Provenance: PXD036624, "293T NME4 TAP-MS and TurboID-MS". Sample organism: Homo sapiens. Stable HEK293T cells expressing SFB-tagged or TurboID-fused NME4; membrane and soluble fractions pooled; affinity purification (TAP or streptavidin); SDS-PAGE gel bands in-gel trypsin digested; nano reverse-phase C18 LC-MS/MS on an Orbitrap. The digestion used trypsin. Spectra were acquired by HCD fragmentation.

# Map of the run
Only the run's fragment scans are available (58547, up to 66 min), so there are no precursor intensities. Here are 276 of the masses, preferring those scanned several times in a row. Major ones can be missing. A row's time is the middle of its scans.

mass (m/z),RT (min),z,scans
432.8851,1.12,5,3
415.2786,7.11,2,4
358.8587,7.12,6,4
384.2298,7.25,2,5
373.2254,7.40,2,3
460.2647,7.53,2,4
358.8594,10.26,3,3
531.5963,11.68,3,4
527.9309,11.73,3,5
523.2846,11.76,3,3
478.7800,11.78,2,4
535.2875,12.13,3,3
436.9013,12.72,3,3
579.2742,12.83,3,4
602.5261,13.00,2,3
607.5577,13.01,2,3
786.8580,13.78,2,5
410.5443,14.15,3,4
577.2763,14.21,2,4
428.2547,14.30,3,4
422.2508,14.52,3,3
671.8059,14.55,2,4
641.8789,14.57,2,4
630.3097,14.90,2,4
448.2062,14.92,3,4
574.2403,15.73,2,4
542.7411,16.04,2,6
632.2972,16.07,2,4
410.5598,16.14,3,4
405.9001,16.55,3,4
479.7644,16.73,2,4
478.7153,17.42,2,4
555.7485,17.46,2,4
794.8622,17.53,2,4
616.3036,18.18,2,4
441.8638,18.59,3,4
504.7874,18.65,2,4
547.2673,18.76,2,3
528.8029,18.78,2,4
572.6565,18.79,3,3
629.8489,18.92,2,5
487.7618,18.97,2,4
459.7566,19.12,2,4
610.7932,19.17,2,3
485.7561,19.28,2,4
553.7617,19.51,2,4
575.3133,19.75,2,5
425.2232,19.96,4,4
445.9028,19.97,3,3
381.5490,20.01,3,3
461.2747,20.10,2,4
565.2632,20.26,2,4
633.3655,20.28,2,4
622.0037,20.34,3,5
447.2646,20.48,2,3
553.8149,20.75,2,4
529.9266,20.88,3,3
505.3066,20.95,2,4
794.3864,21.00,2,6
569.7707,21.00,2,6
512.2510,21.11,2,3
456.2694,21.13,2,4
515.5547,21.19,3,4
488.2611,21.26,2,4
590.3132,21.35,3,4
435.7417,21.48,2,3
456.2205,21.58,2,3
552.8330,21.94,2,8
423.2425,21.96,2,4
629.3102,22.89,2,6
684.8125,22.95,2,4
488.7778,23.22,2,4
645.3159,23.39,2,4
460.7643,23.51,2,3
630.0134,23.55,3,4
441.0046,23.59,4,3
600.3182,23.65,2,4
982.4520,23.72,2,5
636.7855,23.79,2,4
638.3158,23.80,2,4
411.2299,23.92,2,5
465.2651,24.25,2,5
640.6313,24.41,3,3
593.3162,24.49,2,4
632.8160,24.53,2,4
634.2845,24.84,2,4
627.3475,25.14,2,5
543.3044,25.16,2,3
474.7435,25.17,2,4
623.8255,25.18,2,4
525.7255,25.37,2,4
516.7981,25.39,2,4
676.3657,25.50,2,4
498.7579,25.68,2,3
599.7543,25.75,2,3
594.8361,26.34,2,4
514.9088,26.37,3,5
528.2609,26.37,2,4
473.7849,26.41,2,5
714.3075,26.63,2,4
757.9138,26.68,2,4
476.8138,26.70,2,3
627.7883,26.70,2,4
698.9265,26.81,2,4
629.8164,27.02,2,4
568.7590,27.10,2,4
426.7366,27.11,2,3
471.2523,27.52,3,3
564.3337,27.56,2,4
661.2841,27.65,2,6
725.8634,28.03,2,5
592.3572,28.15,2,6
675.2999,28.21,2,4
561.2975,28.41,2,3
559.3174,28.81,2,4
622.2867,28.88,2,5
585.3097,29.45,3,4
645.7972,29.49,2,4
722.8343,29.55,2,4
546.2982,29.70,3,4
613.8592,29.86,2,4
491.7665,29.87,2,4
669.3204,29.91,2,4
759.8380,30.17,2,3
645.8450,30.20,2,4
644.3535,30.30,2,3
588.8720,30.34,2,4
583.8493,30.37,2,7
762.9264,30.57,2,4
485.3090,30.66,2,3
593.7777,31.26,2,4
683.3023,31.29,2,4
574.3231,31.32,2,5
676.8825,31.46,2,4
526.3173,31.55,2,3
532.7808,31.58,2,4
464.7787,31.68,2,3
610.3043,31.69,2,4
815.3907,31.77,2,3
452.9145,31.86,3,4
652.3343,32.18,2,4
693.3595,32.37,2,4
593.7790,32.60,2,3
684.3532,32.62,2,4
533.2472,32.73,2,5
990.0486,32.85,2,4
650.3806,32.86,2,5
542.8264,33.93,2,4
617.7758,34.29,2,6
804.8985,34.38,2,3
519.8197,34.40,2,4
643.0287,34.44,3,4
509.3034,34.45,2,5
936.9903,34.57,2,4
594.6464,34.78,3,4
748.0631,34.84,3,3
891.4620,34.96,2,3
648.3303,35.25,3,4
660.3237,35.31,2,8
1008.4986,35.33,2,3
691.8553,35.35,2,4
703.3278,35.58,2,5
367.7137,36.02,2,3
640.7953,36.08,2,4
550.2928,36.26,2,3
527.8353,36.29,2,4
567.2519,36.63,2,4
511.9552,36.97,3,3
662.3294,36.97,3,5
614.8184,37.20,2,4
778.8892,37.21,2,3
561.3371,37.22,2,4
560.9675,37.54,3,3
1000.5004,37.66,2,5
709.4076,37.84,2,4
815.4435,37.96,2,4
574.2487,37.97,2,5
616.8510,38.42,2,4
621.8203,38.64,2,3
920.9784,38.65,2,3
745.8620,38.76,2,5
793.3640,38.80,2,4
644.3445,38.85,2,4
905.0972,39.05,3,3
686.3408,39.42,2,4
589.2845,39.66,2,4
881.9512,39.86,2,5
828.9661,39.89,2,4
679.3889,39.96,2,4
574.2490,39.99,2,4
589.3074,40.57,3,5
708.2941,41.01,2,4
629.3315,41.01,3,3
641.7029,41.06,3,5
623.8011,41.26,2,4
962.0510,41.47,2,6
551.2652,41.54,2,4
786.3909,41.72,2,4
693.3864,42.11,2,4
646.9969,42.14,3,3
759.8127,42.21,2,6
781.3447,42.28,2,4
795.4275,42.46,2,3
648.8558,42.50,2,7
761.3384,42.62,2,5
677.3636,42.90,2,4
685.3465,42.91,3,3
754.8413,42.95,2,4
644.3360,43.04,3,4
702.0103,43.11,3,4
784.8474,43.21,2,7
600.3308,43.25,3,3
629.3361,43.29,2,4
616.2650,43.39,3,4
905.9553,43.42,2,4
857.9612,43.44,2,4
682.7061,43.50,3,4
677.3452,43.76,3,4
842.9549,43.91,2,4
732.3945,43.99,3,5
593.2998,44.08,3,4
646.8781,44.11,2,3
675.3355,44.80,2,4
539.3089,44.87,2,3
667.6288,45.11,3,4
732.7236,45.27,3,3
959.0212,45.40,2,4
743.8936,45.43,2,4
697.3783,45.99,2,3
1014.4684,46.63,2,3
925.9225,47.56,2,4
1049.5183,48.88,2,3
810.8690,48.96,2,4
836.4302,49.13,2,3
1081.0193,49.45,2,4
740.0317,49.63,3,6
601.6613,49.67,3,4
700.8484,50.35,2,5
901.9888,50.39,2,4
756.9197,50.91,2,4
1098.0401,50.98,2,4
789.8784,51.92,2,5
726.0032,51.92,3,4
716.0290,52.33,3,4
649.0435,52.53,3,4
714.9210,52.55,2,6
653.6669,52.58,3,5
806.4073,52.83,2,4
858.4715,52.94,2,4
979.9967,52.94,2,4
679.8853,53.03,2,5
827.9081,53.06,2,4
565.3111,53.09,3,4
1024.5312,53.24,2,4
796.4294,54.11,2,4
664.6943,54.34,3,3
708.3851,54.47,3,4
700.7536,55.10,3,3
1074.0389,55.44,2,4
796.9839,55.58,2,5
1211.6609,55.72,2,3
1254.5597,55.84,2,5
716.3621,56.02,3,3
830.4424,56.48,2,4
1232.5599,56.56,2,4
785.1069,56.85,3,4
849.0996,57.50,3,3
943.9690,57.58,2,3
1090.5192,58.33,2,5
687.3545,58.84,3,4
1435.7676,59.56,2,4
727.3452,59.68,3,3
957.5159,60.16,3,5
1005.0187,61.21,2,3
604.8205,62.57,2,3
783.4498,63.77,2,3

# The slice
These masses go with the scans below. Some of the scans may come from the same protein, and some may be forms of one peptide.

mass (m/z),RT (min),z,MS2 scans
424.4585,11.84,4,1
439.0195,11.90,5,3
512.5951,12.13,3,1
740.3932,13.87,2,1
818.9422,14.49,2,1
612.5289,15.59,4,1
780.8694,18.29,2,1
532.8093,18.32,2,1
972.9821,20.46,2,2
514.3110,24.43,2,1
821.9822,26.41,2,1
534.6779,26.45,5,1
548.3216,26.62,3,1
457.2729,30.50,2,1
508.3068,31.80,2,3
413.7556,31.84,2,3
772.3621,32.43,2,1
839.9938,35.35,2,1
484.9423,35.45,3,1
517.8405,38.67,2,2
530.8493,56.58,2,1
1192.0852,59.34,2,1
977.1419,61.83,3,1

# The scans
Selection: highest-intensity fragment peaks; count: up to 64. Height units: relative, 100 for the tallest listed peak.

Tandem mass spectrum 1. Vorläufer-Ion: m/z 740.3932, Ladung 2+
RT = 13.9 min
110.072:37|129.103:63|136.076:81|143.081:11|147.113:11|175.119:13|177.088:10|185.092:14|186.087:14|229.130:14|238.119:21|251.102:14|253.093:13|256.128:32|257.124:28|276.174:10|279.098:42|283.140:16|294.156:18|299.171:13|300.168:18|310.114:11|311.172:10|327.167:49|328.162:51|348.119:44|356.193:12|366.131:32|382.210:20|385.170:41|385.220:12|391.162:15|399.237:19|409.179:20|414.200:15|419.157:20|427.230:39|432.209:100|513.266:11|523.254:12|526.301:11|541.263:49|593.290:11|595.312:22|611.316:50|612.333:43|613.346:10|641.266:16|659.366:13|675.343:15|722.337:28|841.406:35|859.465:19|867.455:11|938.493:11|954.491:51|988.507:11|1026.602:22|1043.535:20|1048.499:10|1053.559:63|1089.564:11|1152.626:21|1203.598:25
Peaks accounted for:
147.11 → y1
385.22 → y3
611.32 → y5
841.41 → y7
954.49 → y8
1053.56 → y9
1152.63 → y10
612.33 → y11^2
186.09 → b3
257.12 → b4
328.16 → b5
427.23 → b6
526.30 → b7
129.10 → y1-H2O
229.13 → a4
300.17 → a5
399.24 → a6
299.17 → internal-GAAV
110.07 → imm. H
Candidate: AGGAAVVITEPEHTK
Estimated confidence: 99%

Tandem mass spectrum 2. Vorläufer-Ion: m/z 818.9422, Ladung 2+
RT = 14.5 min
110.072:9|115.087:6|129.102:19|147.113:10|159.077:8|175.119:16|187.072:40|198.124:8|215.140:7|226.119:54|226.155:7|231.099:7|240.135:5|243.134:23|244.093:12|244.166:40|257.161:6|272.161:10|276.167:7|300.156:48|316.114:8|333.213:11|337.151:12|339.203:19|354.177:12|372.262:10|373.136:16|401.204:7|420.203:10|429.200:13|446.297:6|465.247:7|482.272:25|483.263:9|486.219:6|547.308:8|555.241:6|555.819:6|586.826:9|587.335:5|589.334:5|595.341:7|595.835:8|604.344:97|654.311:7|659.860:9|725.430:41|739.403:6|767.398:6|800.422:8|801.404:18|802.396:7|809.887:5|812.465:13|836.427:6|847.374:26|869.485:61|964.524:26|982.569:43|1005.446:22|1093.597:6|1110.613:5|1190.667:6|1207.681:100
Peaks accounted for:
147.11 → y1
244.17 → y2
372.26 → y3
725.43 → y6
812.47 → y7
869.49 → y8
982.57 → y9
555.82 → y10^2
1207.68 → y11
604.34 → y11^2
187.07 → b2
300.16 → b3
429.20 → b4
654.31 → b6
767.40 → b7
129.10 → y1-H2O
226.16 → y2-H2O
1093.60 → y10-NH3
547.31 → y10-NH3^2
595.34 → y11-H2O^2
595.84 → y11-NH3^2
659.86 → y12-H2O^2
159.08 → a2
272.16 → a3
401.20 → a4
739.40 → a7
198.12 → internal-PQ-CO
215.14 → internal-EL-CO
226.12 → internal-PQ
243.13 → internal-EL
257.16 → internal-QK
339.20 → internal-PQL
354.18 → internal-PQQ
482.27 → internal-PQQK
Candidate: GELEPQLGSPQQKPK as its M+1 isotope
Estimated confidence: 99%

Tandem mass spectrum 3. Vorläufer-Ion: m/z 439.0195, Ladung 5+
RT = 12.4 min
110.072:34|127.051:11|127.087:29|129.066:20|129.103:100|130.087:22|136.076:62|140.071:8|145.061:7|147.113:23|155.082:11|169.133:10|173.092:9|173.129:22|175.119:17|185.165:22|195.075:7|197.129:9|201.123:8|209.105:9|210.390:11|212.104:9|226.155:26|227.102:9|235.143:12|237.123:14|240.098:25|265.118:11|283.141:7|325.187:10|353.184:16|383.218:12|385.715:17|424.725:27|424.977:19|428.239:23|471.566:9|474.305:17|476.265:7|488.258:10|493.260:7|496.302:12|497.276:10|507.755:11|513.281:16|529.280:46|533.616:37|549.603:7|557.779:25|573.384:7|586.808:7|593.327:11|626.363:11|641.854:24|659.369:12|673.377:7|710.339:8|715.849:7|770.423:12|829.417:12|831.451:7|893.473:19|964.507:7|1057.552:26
Peaks accounted for:
175.12 → y1
383.22 → y3
496.30 → y4
659.37 → y5
893.47 → y7
964.51 → y8
586.81 → y10^2
715.85 → y12^2
497.28 → b5
283.14 → b3-H2O
145.06 → a2
110.07 → imm. H
136.08 → imm. Y
Candidate: GDKPVTYEEAHAPHYIAHR
Estimated confidence: 99%

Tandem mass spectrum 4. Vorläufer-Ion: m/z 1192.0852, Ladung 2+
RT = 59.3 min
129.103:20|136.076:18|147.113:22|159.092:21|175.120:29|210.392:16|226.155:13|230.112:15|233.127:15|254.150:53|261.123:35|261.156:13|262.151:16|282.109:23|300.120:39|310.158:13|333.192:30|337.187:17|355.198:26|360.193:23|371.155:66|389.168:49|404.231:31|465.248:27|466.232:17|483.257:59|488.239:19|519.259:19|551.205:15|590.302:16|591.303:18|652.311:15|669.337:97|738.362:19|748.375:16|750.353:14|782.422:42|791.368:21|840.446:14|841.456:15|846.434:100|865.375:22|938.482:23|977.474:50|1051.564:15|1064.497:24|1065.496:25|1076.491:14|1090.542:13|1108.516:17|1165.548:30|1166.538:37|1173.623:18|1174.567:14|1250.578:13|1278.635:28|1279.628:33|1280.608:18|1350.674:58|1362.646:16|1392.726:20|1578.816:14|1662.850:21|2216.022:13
Peaks accounted for:
147.11 → y1
261.16 → y2
738.36 → y6
938.48 → y8
1051.56 → y9
1662.85 → y15
129.10 → y1-H2O
254.15 → b3-H2O
136.08 → imm. Y
Candidate: AVTGYNDPETGNIISLFQAMNK
Estimated confidence: 90%

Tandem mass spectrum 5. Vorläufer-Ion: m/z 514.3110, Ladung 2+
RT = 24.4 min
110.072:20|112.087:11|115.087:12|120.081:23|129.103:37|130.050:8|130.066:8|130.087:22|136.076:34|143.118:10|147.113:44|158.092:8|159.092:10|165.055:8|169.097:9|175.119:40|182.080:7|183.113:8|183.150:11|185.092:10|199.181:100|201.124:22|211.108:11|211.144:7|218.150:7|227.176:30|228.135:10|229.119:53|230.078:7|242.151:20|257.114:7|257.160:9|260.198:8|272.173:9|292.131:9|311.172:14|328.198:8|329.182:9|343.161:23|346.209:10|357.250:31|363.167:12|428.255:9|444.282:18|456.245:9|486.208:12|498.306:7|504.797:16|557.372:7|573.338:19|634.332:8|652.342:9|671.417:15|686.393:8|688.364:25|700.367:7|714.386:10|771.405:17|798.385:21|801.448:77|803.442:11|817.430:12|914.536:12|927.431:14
Peaks accounted for:
147.11 → y1
218.15 → y2
346.21 → y3
573.34 → y5
688.36 → y6
801.45 → y7
914.54 → y8
227.18 → b2
129.10 → y1-H2O
130.09 → y1-NH3
201.12 → y2-NH3
328.20 → y3-H2O
329.18 → y3-NH3
199.18 → a2
343.16 → internal-LDN
456.25 → internal-ILDN
Candidate: IILDNLQAK
Estimated confidence: 99%

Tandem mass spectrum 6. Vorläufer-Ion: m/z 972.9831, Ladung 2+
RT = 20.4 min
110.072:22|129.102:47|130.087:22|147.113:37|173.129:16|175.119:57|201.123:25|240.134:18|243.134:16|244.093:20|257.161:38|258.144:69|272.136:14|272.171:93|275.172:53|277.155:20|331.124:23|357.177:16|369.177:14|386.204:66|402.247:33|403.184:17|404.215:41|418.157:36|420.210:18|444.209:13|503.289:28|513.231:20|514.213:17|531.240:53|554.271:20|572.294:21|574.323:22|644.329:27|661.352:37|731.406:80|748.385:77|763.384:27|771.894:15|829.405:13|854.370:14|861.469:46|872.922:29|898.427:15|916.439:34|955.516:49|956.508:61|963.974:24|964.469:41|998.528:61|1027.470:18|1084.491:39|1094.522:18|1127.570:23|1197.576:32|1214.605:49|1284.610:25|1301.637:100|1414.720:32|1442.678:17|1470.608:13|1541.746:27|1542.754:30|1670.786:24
Peaks accounted for:
147.11 → y1
275.17 → y2
404.22 → y3
503.29 → y4
574.32 → y5
661.35 → y6
748.39 → y7
861.47 → y8
998.53 → y9
1127.57 → y10
1214.61 → y11
1301.64 → y12
1414.72 → y13
771.89 → y14^2
829.41 → y15^2
872.92 → y16^2
916.44 → y17^2
201.12 → b2
403.18 → b4
531.24 → b5
644.33 → b6
1084.49 → b10
1197.58 → b11
1284.61 → b12
1442.68 → b14
1541.75 → b15
1670.79 → b16
129.10 → y1-H2O
130.09 → y1-NH3
257.16 → y2-H2O
258.14 → y2-NH3
386.20 → y3-H2O
763.38 → y14-NH3^2
513.23 → b5-H2O
514.21 → b5-NH3
173.13 → a2
963.97 → precursor-H2O^2
964.47 → precursor-NH3^2
244.09 → internal-DQ
331.12 → internal-SDQ
357.18 → internal-DQL
418.16 → internal-SSDQ
444.21 → internal-SDQL
110.07 → imm. H
1542.75 → b15 13C
Candidate: ISSDQLSSEHLSSAVEQK
Estimated confidence: 99%

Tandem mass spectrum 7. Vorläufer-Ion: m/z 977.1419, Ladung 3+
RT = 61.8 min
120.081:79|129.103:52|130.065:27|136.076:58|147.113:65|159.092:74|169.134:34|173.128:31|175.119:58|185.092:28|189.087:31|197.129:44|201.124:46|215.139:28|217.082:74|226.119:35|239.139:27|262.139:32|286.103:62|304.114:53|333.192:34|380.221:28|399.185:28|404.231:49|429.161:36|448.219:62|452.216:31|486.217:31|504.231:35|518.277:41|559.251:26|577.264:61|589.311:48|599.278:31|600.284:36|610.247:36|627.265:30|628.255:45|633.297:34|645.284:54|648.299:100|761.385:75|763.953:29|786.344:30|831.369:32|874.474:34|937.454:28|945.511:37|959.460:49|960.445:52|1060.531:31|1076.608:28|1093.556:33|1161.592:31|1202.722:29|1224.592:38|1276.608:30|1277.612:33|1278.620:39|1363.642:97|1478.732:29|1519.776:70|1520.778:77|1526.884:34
Peaks accounted for:
147.11 → y1
262.14 → y2
448.22 → y3
577.26 → y4
648.30 → y5
761.39 → y6
874.47 → y7
945.51 → y8
1060.53 → y9
1161.59 → y10
1276.61 → y11
1363.64 → y12
217.08 → b2
304.11 → b3
504.23 → b5
129.10 → y1-H2O
559.25 → y4-H2O
286.10 → b3-H2O
399.19 → b4-H2O
486.22 → b5-H2O
189.09 → a2
173.13 → internal-SL-CO
185.09 → internal-SP
197.13 → internal-TI-H2O
201.12 → internal-SL
215.14 → internal-TI
136.08 → imm. Y
159.09 → imm. W
1277.61 → y11 13C
1278.62 → y11 13C2
Candidate: SESLSPYTTWLSTISDTDALLAEWDK
Estimated confidence: 99%

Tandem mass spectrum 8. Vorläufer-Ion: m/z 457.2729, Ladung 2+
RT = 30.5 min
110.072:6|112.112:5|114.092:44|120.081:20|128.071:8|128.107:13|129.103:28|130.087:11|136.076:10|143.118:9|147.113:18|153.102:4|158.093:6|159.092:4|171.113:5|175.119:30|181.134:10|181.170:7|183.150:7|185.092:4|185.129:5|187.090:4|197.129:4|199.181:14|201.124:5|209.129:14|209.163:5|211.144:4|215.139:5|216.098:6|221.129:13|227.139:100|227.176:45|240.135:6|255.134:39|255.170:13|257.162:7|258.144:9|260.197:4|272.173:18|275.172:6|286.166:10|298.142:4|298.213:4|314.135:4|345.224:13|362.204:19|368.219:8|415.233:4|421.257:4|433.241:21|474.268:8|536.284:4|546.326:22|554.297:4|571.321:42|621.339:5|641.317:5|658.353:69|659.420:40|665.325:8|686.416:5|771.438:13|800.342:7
Peaks accounted for:
147.11 → y1
275.17 → y2
362.20 → y3
433.24 → y4
546.33 → y5
255.13 → b2
368.22 → b3
129.10 → y1-H2O
130.09 → y1-NH3
257.16 → y2-H2O
258.14 → y2-NH3
415.23 → y4-H2O
128.07 → a1
227.14 → a2
298.21 → internal-LLA
Candidate: [Delta:H(2)C(2)]-EVLLASQK
Estimated confidence: 90%

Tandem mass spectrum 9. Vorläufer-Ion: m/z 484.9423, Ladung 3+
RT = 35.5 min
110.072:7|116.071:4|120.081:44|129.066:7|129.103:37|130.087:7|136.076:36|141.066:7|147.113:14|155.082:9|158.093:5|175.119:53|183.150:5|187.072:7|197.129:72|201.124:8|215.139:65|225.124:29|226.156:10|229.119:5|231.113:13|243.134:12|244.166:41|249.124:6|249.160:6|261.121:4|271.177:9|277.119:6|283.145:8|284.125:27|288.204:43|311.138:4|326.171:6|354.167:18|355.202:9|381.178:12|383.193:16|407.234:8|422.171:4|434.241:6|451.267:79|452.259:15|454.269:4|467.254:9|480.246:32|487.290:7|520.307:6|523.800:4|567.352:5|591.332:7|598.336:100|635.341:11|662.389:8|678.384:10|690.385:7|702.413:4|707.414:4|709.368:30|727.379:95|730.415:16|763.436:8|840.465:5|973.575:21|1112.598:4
Peaks accounted for:
147.11 → y1
244.17 → y2
407.23 → y3
635.34 → y5
763.44 → y6
973.58 → y8
487.29 → y8^2
678.38 → y12^2
381.18 → b4
480.25 → b5
690.39 → b7
467.25 → b9^2
523.80 → b10^2
129.10 → y1-H2O
130.09 → y1-NH3
226.16 → y2-H2O
662.39 → a7
136.08 → imm. Y
Candidate: PPGEVPLKDIYPK
Estimated confidence: 99%

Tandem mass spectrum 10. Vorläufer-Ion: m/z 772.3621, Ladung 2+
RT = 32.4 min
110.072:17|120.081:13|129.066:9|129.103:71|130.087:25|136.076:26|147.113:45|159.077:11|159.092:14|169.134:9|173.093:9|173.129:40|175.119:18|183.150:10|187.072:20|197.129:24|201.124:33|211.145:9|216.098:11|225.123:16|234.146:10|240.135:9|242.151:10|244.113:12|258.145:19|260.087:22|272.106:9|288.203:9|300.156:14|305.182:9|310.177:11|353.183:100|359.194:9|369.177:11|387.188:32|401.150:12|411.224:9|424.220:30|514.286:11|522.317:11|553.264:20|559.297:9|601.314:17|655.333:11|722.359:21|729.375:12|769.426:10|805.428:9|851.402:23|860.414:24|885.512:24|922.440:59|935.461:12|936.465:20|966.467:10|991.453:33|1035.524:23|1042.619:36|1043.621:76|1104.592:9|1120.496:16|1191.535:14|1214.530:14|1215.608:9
Peaks accounted for:
147.11 → y1
514.29 → y4
601.31 → y5
729.38 → y6
860.41 → y7
991.45 → y8
1120.50 → y9
1191.54 → y10
225.12 → b2
353.18 → b3
424.22 → b4
553.26 → b5
129.10 → y1-H2O
130.09 → y1-NH3
197.13 → a2
110.07 → imm. H
Candidate: [Gln->pyro-Glu]-QLQAEMMQSHMVK
Estimated confidence: 99%

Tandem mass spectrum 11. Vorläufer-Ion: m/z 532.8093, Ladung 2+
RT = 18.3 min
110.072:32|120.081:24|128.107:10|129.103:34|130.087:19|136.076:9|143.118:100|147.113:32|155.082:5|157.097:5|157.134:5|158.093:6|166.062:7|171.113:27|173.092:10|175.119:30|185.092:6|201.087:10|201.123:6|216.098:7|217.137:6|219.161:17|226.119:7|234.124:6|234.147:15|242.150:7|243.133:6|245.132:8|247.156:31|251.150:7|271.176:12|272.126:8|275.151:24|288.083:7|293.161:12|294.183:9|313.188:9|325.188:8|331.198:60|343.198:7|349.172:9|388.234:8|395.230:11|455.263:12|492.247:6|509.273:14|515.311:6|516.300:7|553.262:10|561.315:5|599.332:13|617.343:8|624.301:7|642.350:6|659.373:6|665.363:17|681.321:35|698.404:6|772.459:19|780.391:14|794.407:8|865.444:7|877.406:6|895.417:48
Peaks accounted for:
147.11 → y1
234.15 → y2
331.20 → y3
659.37 → y6
772.46 → y7
455.26 → y8^2
293.16 → b2
129.10 → y1-H2O
130.09 → y1-NH3
313.19 → y3-H2O
642.35 → y6-NH3
275.15 → b2-H2O
388.23 → b3-H2O
617.34 → b5-H2O
128.11 → a1
325.19 → internal-LQT-H2O
343.20 → internal-LQT
110.07 → imm. H
Candidate: [Acetyl]-LHLQTVPSK
Estimated confidence: 85%
Also possible: another sequence or form, 15%

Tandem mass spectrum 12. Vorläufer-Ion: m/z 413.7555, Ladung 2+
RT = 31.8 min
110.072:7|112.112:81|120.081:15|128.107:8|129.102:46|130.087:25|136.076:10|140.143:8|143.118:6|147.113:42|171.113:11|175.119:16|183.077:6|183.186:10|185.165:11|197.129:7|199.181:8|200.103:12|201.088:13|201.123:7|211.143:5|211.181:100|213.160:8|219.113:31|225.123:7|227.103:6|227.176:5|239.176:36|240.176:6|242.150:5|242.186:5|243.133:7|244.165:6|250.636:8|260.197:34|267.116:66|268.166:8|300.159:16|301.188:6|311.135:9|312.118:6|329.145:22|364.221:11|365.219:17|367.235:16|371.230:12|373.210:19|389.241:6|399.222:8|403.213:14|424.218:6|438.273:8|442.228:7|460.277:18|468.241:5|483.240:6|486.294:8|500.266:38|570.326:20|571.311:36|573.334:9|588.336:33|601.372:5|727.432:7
Peaks accounted for:
147.11 → y1
260.20 → y2
389.24 → y3
486.29 → y4
213.16 → b2
438.27 → b4
129.10 → y1-H2O
130.09 → y1-NH3
242.19 → y2-H2O
371.23 → y3-H2O
185.17 → a2
Candidate: IVQPELK
Estimated confidence: 80%
Also possible: another sequence or form, 20%

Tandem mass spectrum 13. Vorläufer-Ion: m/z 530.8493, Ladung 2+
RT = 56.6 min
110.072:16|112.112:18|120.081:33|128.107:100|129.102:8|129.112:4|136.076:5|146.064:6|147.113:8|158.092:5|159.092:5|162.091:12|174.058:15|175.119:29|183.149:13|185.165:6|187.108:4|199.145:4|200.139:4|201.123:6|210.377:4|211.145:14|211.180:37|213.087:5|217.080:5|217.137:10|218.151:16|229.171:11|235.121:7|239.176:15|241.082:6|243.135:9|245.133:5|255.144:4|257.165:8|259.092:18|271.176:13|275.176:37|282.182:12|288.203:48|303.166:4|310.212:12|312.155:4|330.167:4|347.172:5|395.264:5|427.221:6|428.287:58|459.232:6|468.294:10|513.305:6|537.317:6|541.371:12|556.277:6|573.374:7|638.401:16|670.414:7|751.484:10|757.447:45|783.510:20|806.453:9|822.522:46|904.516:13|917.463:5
Peaks accounted for:
175.12 → y1
468.29 → y4
638.40 → y6
751.48 → y7
822.52 → y8
239.18 → b2
310.21 → b3
158.09 → y1-NH3
255.14 → y2-NH3
211.18 → a2
129.11 → imm. R
Candidate: [Delta:H(2)C(2)]-VIALGLPVPR
Estimated confidence: 80%
Also possible: another sequence or form, 20%

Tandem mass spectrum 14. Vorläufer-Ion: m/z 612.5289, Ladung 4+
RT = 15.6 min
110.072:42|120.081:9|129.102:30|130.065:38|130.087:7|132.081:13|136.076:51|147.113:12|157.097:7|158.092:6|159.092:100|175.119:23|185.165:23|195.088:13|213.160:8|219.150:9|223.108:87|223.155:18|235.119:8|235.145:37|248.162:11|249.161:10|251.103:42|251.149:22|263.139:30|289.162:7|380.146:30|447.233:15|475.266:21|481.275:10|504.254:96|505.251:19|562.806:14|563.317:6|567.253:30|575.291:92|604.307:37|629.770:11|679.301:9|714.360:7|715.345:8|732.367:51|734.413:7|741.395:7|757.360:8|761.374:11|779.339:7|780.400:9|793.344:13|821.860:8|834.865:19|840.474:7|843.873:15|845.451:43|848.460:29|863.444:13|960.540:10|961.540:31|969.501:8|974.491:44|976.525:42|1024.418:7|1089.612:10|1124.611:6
Peaks accounted for:
175.12 → y1
289.16 → y3
447.23 → y5
504.25 → y6
575.29 → y7
761.37 → y8
195.09 → b2
567.25 → b5
779.34 → b7
1024.42 → b9
629.77 → b11^2
679.30 → b12^2
793.34 → b15^2
843.87 → b16^2
158.09 → y1-NH3
834.87 → b16-H2O^2
110.07 → imm. H
159.09 → imm. W
Candidate: HGKEDPDNMPHVGGNTWAGGTGGR
Estimated confidence: 99%

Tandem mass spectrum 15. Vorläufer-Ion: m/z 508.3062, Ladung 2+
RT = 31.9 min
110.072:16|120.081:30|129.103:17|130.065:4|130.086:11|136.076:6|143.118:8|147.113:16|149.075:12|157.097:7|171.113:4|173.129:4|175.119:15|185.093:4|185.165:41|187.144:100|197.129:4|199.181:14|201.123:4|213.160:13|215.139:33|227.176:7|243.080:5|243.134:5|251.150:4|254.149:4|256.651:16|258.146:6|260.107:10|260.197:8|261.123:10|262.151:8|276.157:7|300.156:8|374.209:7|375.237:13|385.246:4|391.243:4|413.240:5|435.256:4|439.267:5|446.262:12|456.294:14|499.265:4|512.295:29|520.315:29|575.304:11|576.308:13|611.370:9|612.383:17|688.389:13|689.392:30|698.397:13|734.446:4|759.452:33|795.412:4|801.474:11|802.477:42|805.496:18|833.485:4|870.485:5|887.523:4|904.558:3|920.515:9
Peaks accounted for:
147.11 → y1
276.16 → y2
446.26 → y4
575.30 → y5
688.39 → y6
801.47 → y7
215.14 → b2
129.10 → y1-H2O
130.09 → y1-NH3
258.15 → y2-H2O
197.13 → b2-H2O
187.14 → a2
300.16 → internal-LEG
413.24 → internal-ILEG
Candidate: TLILEGLEK
Estimated confidence: 99%

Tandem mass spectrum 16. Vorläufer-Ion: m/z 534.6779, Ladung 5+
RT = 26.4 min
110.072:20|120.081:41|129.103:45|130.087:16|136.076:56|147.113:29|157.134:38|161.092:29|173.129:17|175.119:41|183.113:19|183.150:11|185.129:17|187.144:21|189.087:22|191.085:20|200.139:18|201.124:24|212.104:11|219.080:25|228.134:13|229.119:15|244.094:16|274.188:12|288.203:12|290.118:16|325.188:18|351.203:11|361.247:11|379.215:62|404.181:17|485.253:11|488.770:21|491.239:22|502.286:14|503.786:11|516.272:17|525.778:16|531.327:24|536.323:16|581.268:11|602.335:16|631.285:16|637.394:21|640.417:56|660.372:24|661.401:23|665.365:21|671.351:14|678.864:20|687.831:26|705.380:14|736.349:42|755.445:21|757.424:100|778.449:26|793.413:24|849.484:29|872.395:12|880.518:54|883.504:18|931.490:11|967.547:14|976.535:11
Peaks accounted for:
175.12 → y1
531.33 → y4
660.37 → y5
757.42 → y6
379.22 → y6^2
793.41 → y14^2
229.12 → b2
201.12 → a2
244.09 → internal-DAG
110.07 → imm. H
136.08 → imm. Y
Candidate: LDAGHTVYQVSQAEKDAVPEEVKR
Estimated confidence: 90%

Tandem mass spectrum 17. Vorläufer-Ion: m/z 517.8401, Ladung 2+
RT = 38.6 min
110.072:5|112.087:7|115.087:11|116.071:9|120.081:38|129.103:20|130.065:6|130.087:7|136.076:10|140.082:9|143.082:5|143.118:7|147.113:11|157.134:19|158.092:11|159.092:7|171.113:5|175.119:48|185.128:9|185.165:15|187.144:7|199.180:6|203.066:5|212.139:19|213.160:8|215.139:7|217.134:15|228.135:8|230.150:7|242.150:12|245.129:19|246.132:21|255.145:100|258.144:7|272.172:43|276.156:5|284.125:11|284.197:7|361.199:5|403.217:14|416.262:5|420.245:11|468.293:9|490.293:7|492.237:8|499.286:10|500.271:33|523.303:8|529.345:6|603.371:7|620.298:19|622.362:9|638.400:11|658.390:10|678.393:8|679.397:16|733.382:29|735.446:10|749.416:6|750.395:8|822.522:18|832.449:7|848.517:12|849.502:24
Peaks accounted for:
175.12 → y1
272.17 → y2
468.29 → y4
638.40 → y6
822.52 → y8
213.16 → b2
284.20 → b3
158.09 → y1-NH3
255.15 → y2-NH3
185.17 → a2
242.15 → internal-ALG
112.09 → imm. R-NH3
Candidate: VIALGLPVPR
Estimated confidence: 99%

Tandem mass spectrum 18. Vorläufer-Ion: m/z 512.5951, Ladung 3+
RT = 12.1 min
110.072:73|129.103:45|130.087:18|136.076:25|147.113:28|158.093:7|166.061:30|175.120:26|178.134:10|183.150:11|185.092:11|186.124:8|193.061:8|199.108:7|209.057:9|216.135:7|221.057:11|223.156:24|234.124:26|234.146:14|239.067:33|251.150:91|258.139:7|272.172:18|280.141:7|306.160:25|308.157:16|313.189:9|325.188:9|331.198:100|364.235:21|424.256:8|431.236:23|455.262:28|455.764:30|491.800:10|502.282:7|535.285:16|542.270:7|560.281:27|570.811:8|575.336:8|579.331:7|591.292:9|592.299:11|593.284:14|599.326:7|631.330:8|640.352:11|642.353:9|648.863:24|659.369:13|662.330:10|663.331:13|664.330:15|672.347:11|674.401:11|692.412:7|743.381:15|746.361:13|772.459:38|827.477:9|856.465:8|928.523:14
Peaks accounted for:
175.12 → y1
272.17 → y2
186.12 → y3^2
502.28 → y4
631.33 → y5
746.36 → y6
662.33 → b6
158.09 → y1-NH3
593.28 → y10-NH3^2
110.07 → imm. H
Candidate: [Delta:H(2)C(2)]-LGHAEQKDEMVPR
Estimated confidence: 60%
Also possible: another sequence or form, 40%

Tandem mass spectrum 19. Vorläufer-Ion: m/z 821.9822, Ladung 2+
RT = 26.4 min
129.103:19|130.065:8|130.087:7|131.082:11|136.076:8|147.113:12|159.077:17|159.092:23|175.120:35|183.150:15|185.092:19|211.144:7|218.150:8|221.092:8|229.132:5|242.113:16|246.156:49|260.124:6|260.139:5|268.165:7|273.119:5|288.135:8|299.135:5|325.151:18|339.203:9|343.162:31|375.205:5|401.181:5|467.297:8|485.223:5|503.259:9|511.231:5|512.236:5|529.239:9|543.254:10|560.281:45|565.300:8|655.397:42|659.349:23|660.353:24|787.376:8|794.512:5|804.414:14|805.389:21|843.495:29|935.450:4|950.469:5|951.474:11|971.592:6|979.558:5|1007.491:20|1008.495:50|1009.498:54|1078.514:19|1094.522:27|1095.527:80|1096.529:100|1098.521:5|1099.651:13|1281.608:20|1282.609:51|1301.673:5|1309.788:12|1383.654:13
Peaks accounted for:
147.11 → y1
218.15 → y2
843.50 → y8
971.59 → y9
1099.65 → y11
1309.79 → y13
655.40 → y13^2
221.09 → b2
129.10 → y1-H2O
130.09 → y1-NH3
136.08 → imm. Y
Candidate: YGIPIGAKPTSVQLAK
Estimated confidence: 90%

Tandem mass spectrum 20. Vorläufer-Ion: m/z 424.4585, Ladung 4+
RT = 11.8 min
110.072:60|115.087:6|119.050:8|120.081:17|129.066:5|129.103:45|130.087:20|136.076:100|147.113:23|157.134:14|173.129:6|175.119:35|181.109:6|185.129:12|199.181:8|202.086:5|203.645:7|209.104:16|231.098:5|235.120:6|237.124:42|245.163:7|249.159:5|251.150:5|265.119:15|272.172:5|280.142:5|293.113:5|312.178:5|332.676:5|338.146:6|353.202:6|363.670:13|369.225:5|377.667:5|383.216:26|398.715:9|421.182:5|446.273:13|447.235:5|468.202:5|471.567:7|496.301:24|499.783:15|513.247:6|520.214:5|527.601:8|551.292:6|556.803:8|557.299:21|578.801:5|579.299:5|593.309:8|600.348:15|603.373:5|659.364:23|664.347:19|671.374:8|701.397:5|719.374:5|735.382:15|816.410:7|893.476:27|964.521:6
Against scan 3, the neutral mass is about 496.26 Da lighter. Shared peaks include scan 3's y1, y3, y4, y5, y7 and y8.
Peaks accounted for:
175.12 → y1
312.18 → y2
383.22 → y3
496.30 → y4
659.36 → y5
398.72 → y6^2
893.48 → y7
964.52 → y8
551.29 → y9^2
265.12 → b2
237.12 → a2
157.13 → internal-IA-CO
181.11 → internal-AH-CO
185.13 → internal-IA
209.10 → internal-AH
235.12 → internal-PH
280.14 → internal-AHA
293.11 → internal-YE
338.15 → internal-EAH
110.07 → imm. H
136.08 → imm. Y
Candidate: TYEEAHAPHYIAHR
Estimated confidence: 99%

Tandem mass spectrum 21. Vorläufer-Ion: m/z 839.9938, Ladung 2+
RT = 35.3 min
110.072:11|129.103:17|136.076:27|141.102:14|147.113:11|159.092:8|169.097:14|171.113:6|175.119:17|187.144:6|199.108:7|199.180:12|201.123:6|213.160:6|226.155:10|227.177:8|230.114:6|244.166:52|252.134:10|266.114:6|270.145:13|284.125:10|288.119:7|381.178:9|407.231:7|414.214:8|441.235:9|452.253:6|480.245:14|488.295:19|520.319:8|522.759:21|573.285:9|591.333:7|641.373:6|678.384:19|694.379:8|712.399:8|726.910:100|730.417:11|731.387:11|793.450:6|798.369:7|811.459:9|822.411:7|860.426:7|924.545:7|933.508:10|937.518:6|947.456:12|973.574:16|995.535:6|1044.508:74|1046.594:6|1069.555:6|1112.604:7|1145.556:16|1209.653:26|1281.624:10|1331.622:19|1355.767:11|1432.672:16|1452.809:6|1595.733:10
Relative to scan 9, this peptide measures about 226.17 Da heavier. Recurring here: that scan's y1, y2, y3, y8 and y12^2.
Peaks accounted for:
147.11 → y1
244.17 → y2
407.23 → y3
520.32 → y4
973.57 → y8
1355.77 → y12
678.38 → y12^2
1452.81 → y13
726.91 → y13^2
227.18 → b2
129.10 → y1-H2O
226.16 → y2-H2O
199.18 → a2
252.13 → internal-PPG
266.11 → internal-PGE-H2O
284.13 → internal-PGE
381.18 → internal-PPGE
480.25 → internal-PPGEV
730.42 → internal-PLKDIY
136.08 → imm. Y
Candidate: ILPPGEVPLKDIYPK
Estimated confidence: 99%
Probable co-eluting peptide: APTIETVVLYTGETPSEQDQGKR [z=3] - b2 169.10, y1 175.12, b3 270.15, y4 488.30, y6 731.39, b8 811.46, y7 860.43, b9 924.55, y8 947.46, y9 1044.51, y10 1145.56, y12 1331.62, y13 1432.67, y14 1595.73

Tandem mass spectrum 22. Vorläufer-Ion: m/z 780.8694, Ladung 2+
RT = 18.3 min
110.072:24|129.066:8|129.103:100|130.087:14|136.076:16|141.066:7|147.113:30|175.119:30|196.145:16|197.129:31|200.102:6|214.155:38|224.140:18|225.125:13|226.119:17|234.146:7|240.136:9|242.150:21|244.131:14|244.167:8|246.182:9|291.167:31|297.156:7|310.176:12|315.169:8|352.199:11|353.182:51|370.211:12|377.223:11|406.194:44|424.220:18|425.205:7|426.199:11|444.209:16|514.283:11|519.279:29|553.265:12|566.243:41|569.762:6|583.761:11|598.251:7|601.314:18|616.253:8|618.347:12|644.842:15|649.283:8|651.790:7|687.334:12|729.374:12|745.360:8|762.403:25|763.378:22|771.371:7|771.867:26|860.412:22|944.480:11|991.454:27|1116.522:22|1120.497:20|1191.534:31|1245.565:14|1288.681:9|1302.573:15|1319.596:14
Relative to scan 10, this peptide measures about 17.01 Da heavier. Shared peaks include that scan's y1, y4, y5, y6, y7, y8, y9 and y10.
Peaks accounted for:
147.11 → y1
246.18 → y2
377.22 → y3
514.28 → y4
601.31 → y5
729.37 → y6
860.41 → y7
991.45 → y8
1120.50 → y9
1191.53 → y10
1319.60 → y11
242.15 → b2
370.21 → b3
129.10 → y1-H2O
130.09 → y1-NH3
1302.57 → y11-NH3
651.79 → y11-NH3^2
224.14 → b2-H2O
225.13 → b2-NH3
352.20 → b3-H2O
353.18 → b3-NH3
424.22 → b4-NH3
553.27 → b5-NH3
583.76 → b10-H2O^2
649.28 → b11-H2O^2
214.16 → a2
771.87 → precursor-H2O^2
200.10 → internal-QA
110.07 → imm. H
Candidate: QLQAEMMQSHMVK
Estimated confidence: 99%

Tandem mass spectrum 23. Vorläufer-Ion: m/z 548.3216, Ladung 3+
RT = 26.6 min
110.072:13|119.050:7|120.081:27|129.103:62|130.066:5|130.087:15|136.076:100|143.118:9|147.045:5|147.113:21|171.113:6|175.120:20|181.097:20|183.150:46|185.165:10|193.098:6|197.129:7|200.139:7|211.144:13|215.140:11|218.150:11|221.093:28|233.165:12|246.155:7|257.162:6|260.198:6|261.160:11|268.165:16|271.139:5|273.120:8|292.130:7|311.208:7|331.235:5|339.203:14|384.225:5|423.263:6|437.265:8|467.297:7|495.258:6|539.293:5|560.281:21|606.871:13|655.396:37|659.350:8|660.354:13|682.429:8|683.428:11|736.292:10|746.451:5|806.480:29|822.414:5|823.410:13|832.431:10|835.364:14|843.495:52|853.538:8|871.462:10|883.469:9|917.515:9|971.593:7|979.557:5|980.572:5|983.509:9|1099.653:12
Same neutral mass as scan 19, at another charge and at about the same time. Recurring here: scan 19's b2, y1, y2, y8, y9, y11 and y13^2.
Peaks accounted for:
147.11 → y1
218.15 → y2
331.24 → y3
843.50 → y8
971.59 → y9
1099.65 → y11
606.87 → y12^2
655.40 → y13^2
437.27 → y13^3
221.09 → b2
129.10 → y1-H2O
130.09 → y1-NH3
200.14 → y2-H2O
193.10 → a2
257.16 → internal-GAK
268.17 → internal-GIP
339.20 → internal-PIGA
467.30 → internal-PIGAK
136.08 → imm. Y
Candidate: YGIPIGAKPTSVQLAK
Estimated confidence: 99%

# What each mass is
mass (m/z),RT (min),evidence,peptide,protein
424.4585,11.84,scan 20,TYEEAHAPHYIAHR,MRPS24
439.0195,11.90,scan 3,GDKPVTYEEAHAPHYIAHR,MRPS24
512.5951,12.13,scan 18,[Delta:H(2)C(2)]-LGHAEQKDEMVPR (uncertain),"RCC2, if the peptide is right"
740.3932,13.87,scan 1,AGGAAVVITEPEHTK,RCC2
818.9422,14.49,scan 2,GELEPQLGSPQQKPK as its M+1 isotope,VWA8
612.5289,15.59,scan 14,HGKEDPDNMPHVGGNTWAGGTGGR,VWA8
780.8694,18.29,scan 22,QLQAEMMQSHMVK,VWA8
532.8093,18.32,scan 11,[Acetyl]-LHLQTVPSK,MRPS24
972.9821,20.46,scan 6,ISSDQLSSEHLSSAVEQK,VWA8
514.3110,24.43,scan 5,IILDNLQAK,VWA8
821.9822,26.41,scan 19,YGIPIGAKPTSVQLAK,VWA8
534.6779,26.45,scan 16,LDAGHTVYQVSQAEKDAVPEEVKR,VWA8
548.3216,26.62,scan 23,YGIPIGAKPTSVQLAK,VWA8
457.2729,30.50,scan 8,[Delta:H(2)C(2)]-EVLLASQK,MRPS16
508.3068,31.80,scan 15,TLILEGLEK,VWA8
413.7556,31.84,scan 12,IVQPELK (uncertain),"DSP (or a close relative), if the peptide is right"
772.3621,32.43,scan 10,[Gln->pyro-Glu]-QLQAEMMQSHMVK,VWA8
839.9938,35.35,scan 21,ILPPGEVPLKDIYPK,VWA8
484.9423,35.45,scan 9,PPGEVPLKDIYPK,VWA8
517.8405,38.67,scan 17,VIALGLPVPR,VWA8
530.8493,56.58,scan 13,[Delta:H(2)C(2)]-VIALGLPVPR (uncertain),"VWA8, if the peptide is right"
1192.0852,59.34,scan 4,AVTGYNDPETGNIISLFQAMNK,DSP
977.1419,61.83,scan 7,SESLSPYTTWLSTISDTDALLAEWDK,VWA8

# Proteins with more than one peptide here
- Scans 2, 5, 6, 7, 9, 10, 14, 15, 16, 17, 19, 21, 22 and 23: 12 peptides of von Willebrand factor A domain-containing protein 8 (VWA8, A3KMH1). These scans cover residues 172-180, 238-247, 429-441, 1023-1038, 1335-1352, 1428-1442, 1471-1496, 1553-1576, 1590-1613, 1656-1664 and 1699-1713 of its 1905 residues. Scan 13 may belong here too.
- Scans 3, 11 and 20: 3 peptides of Small ribosomal subunit protein uS3m (MRPS24, Q96EL2). These scans cover residues 47-65 and 153-161 of its 167 residues.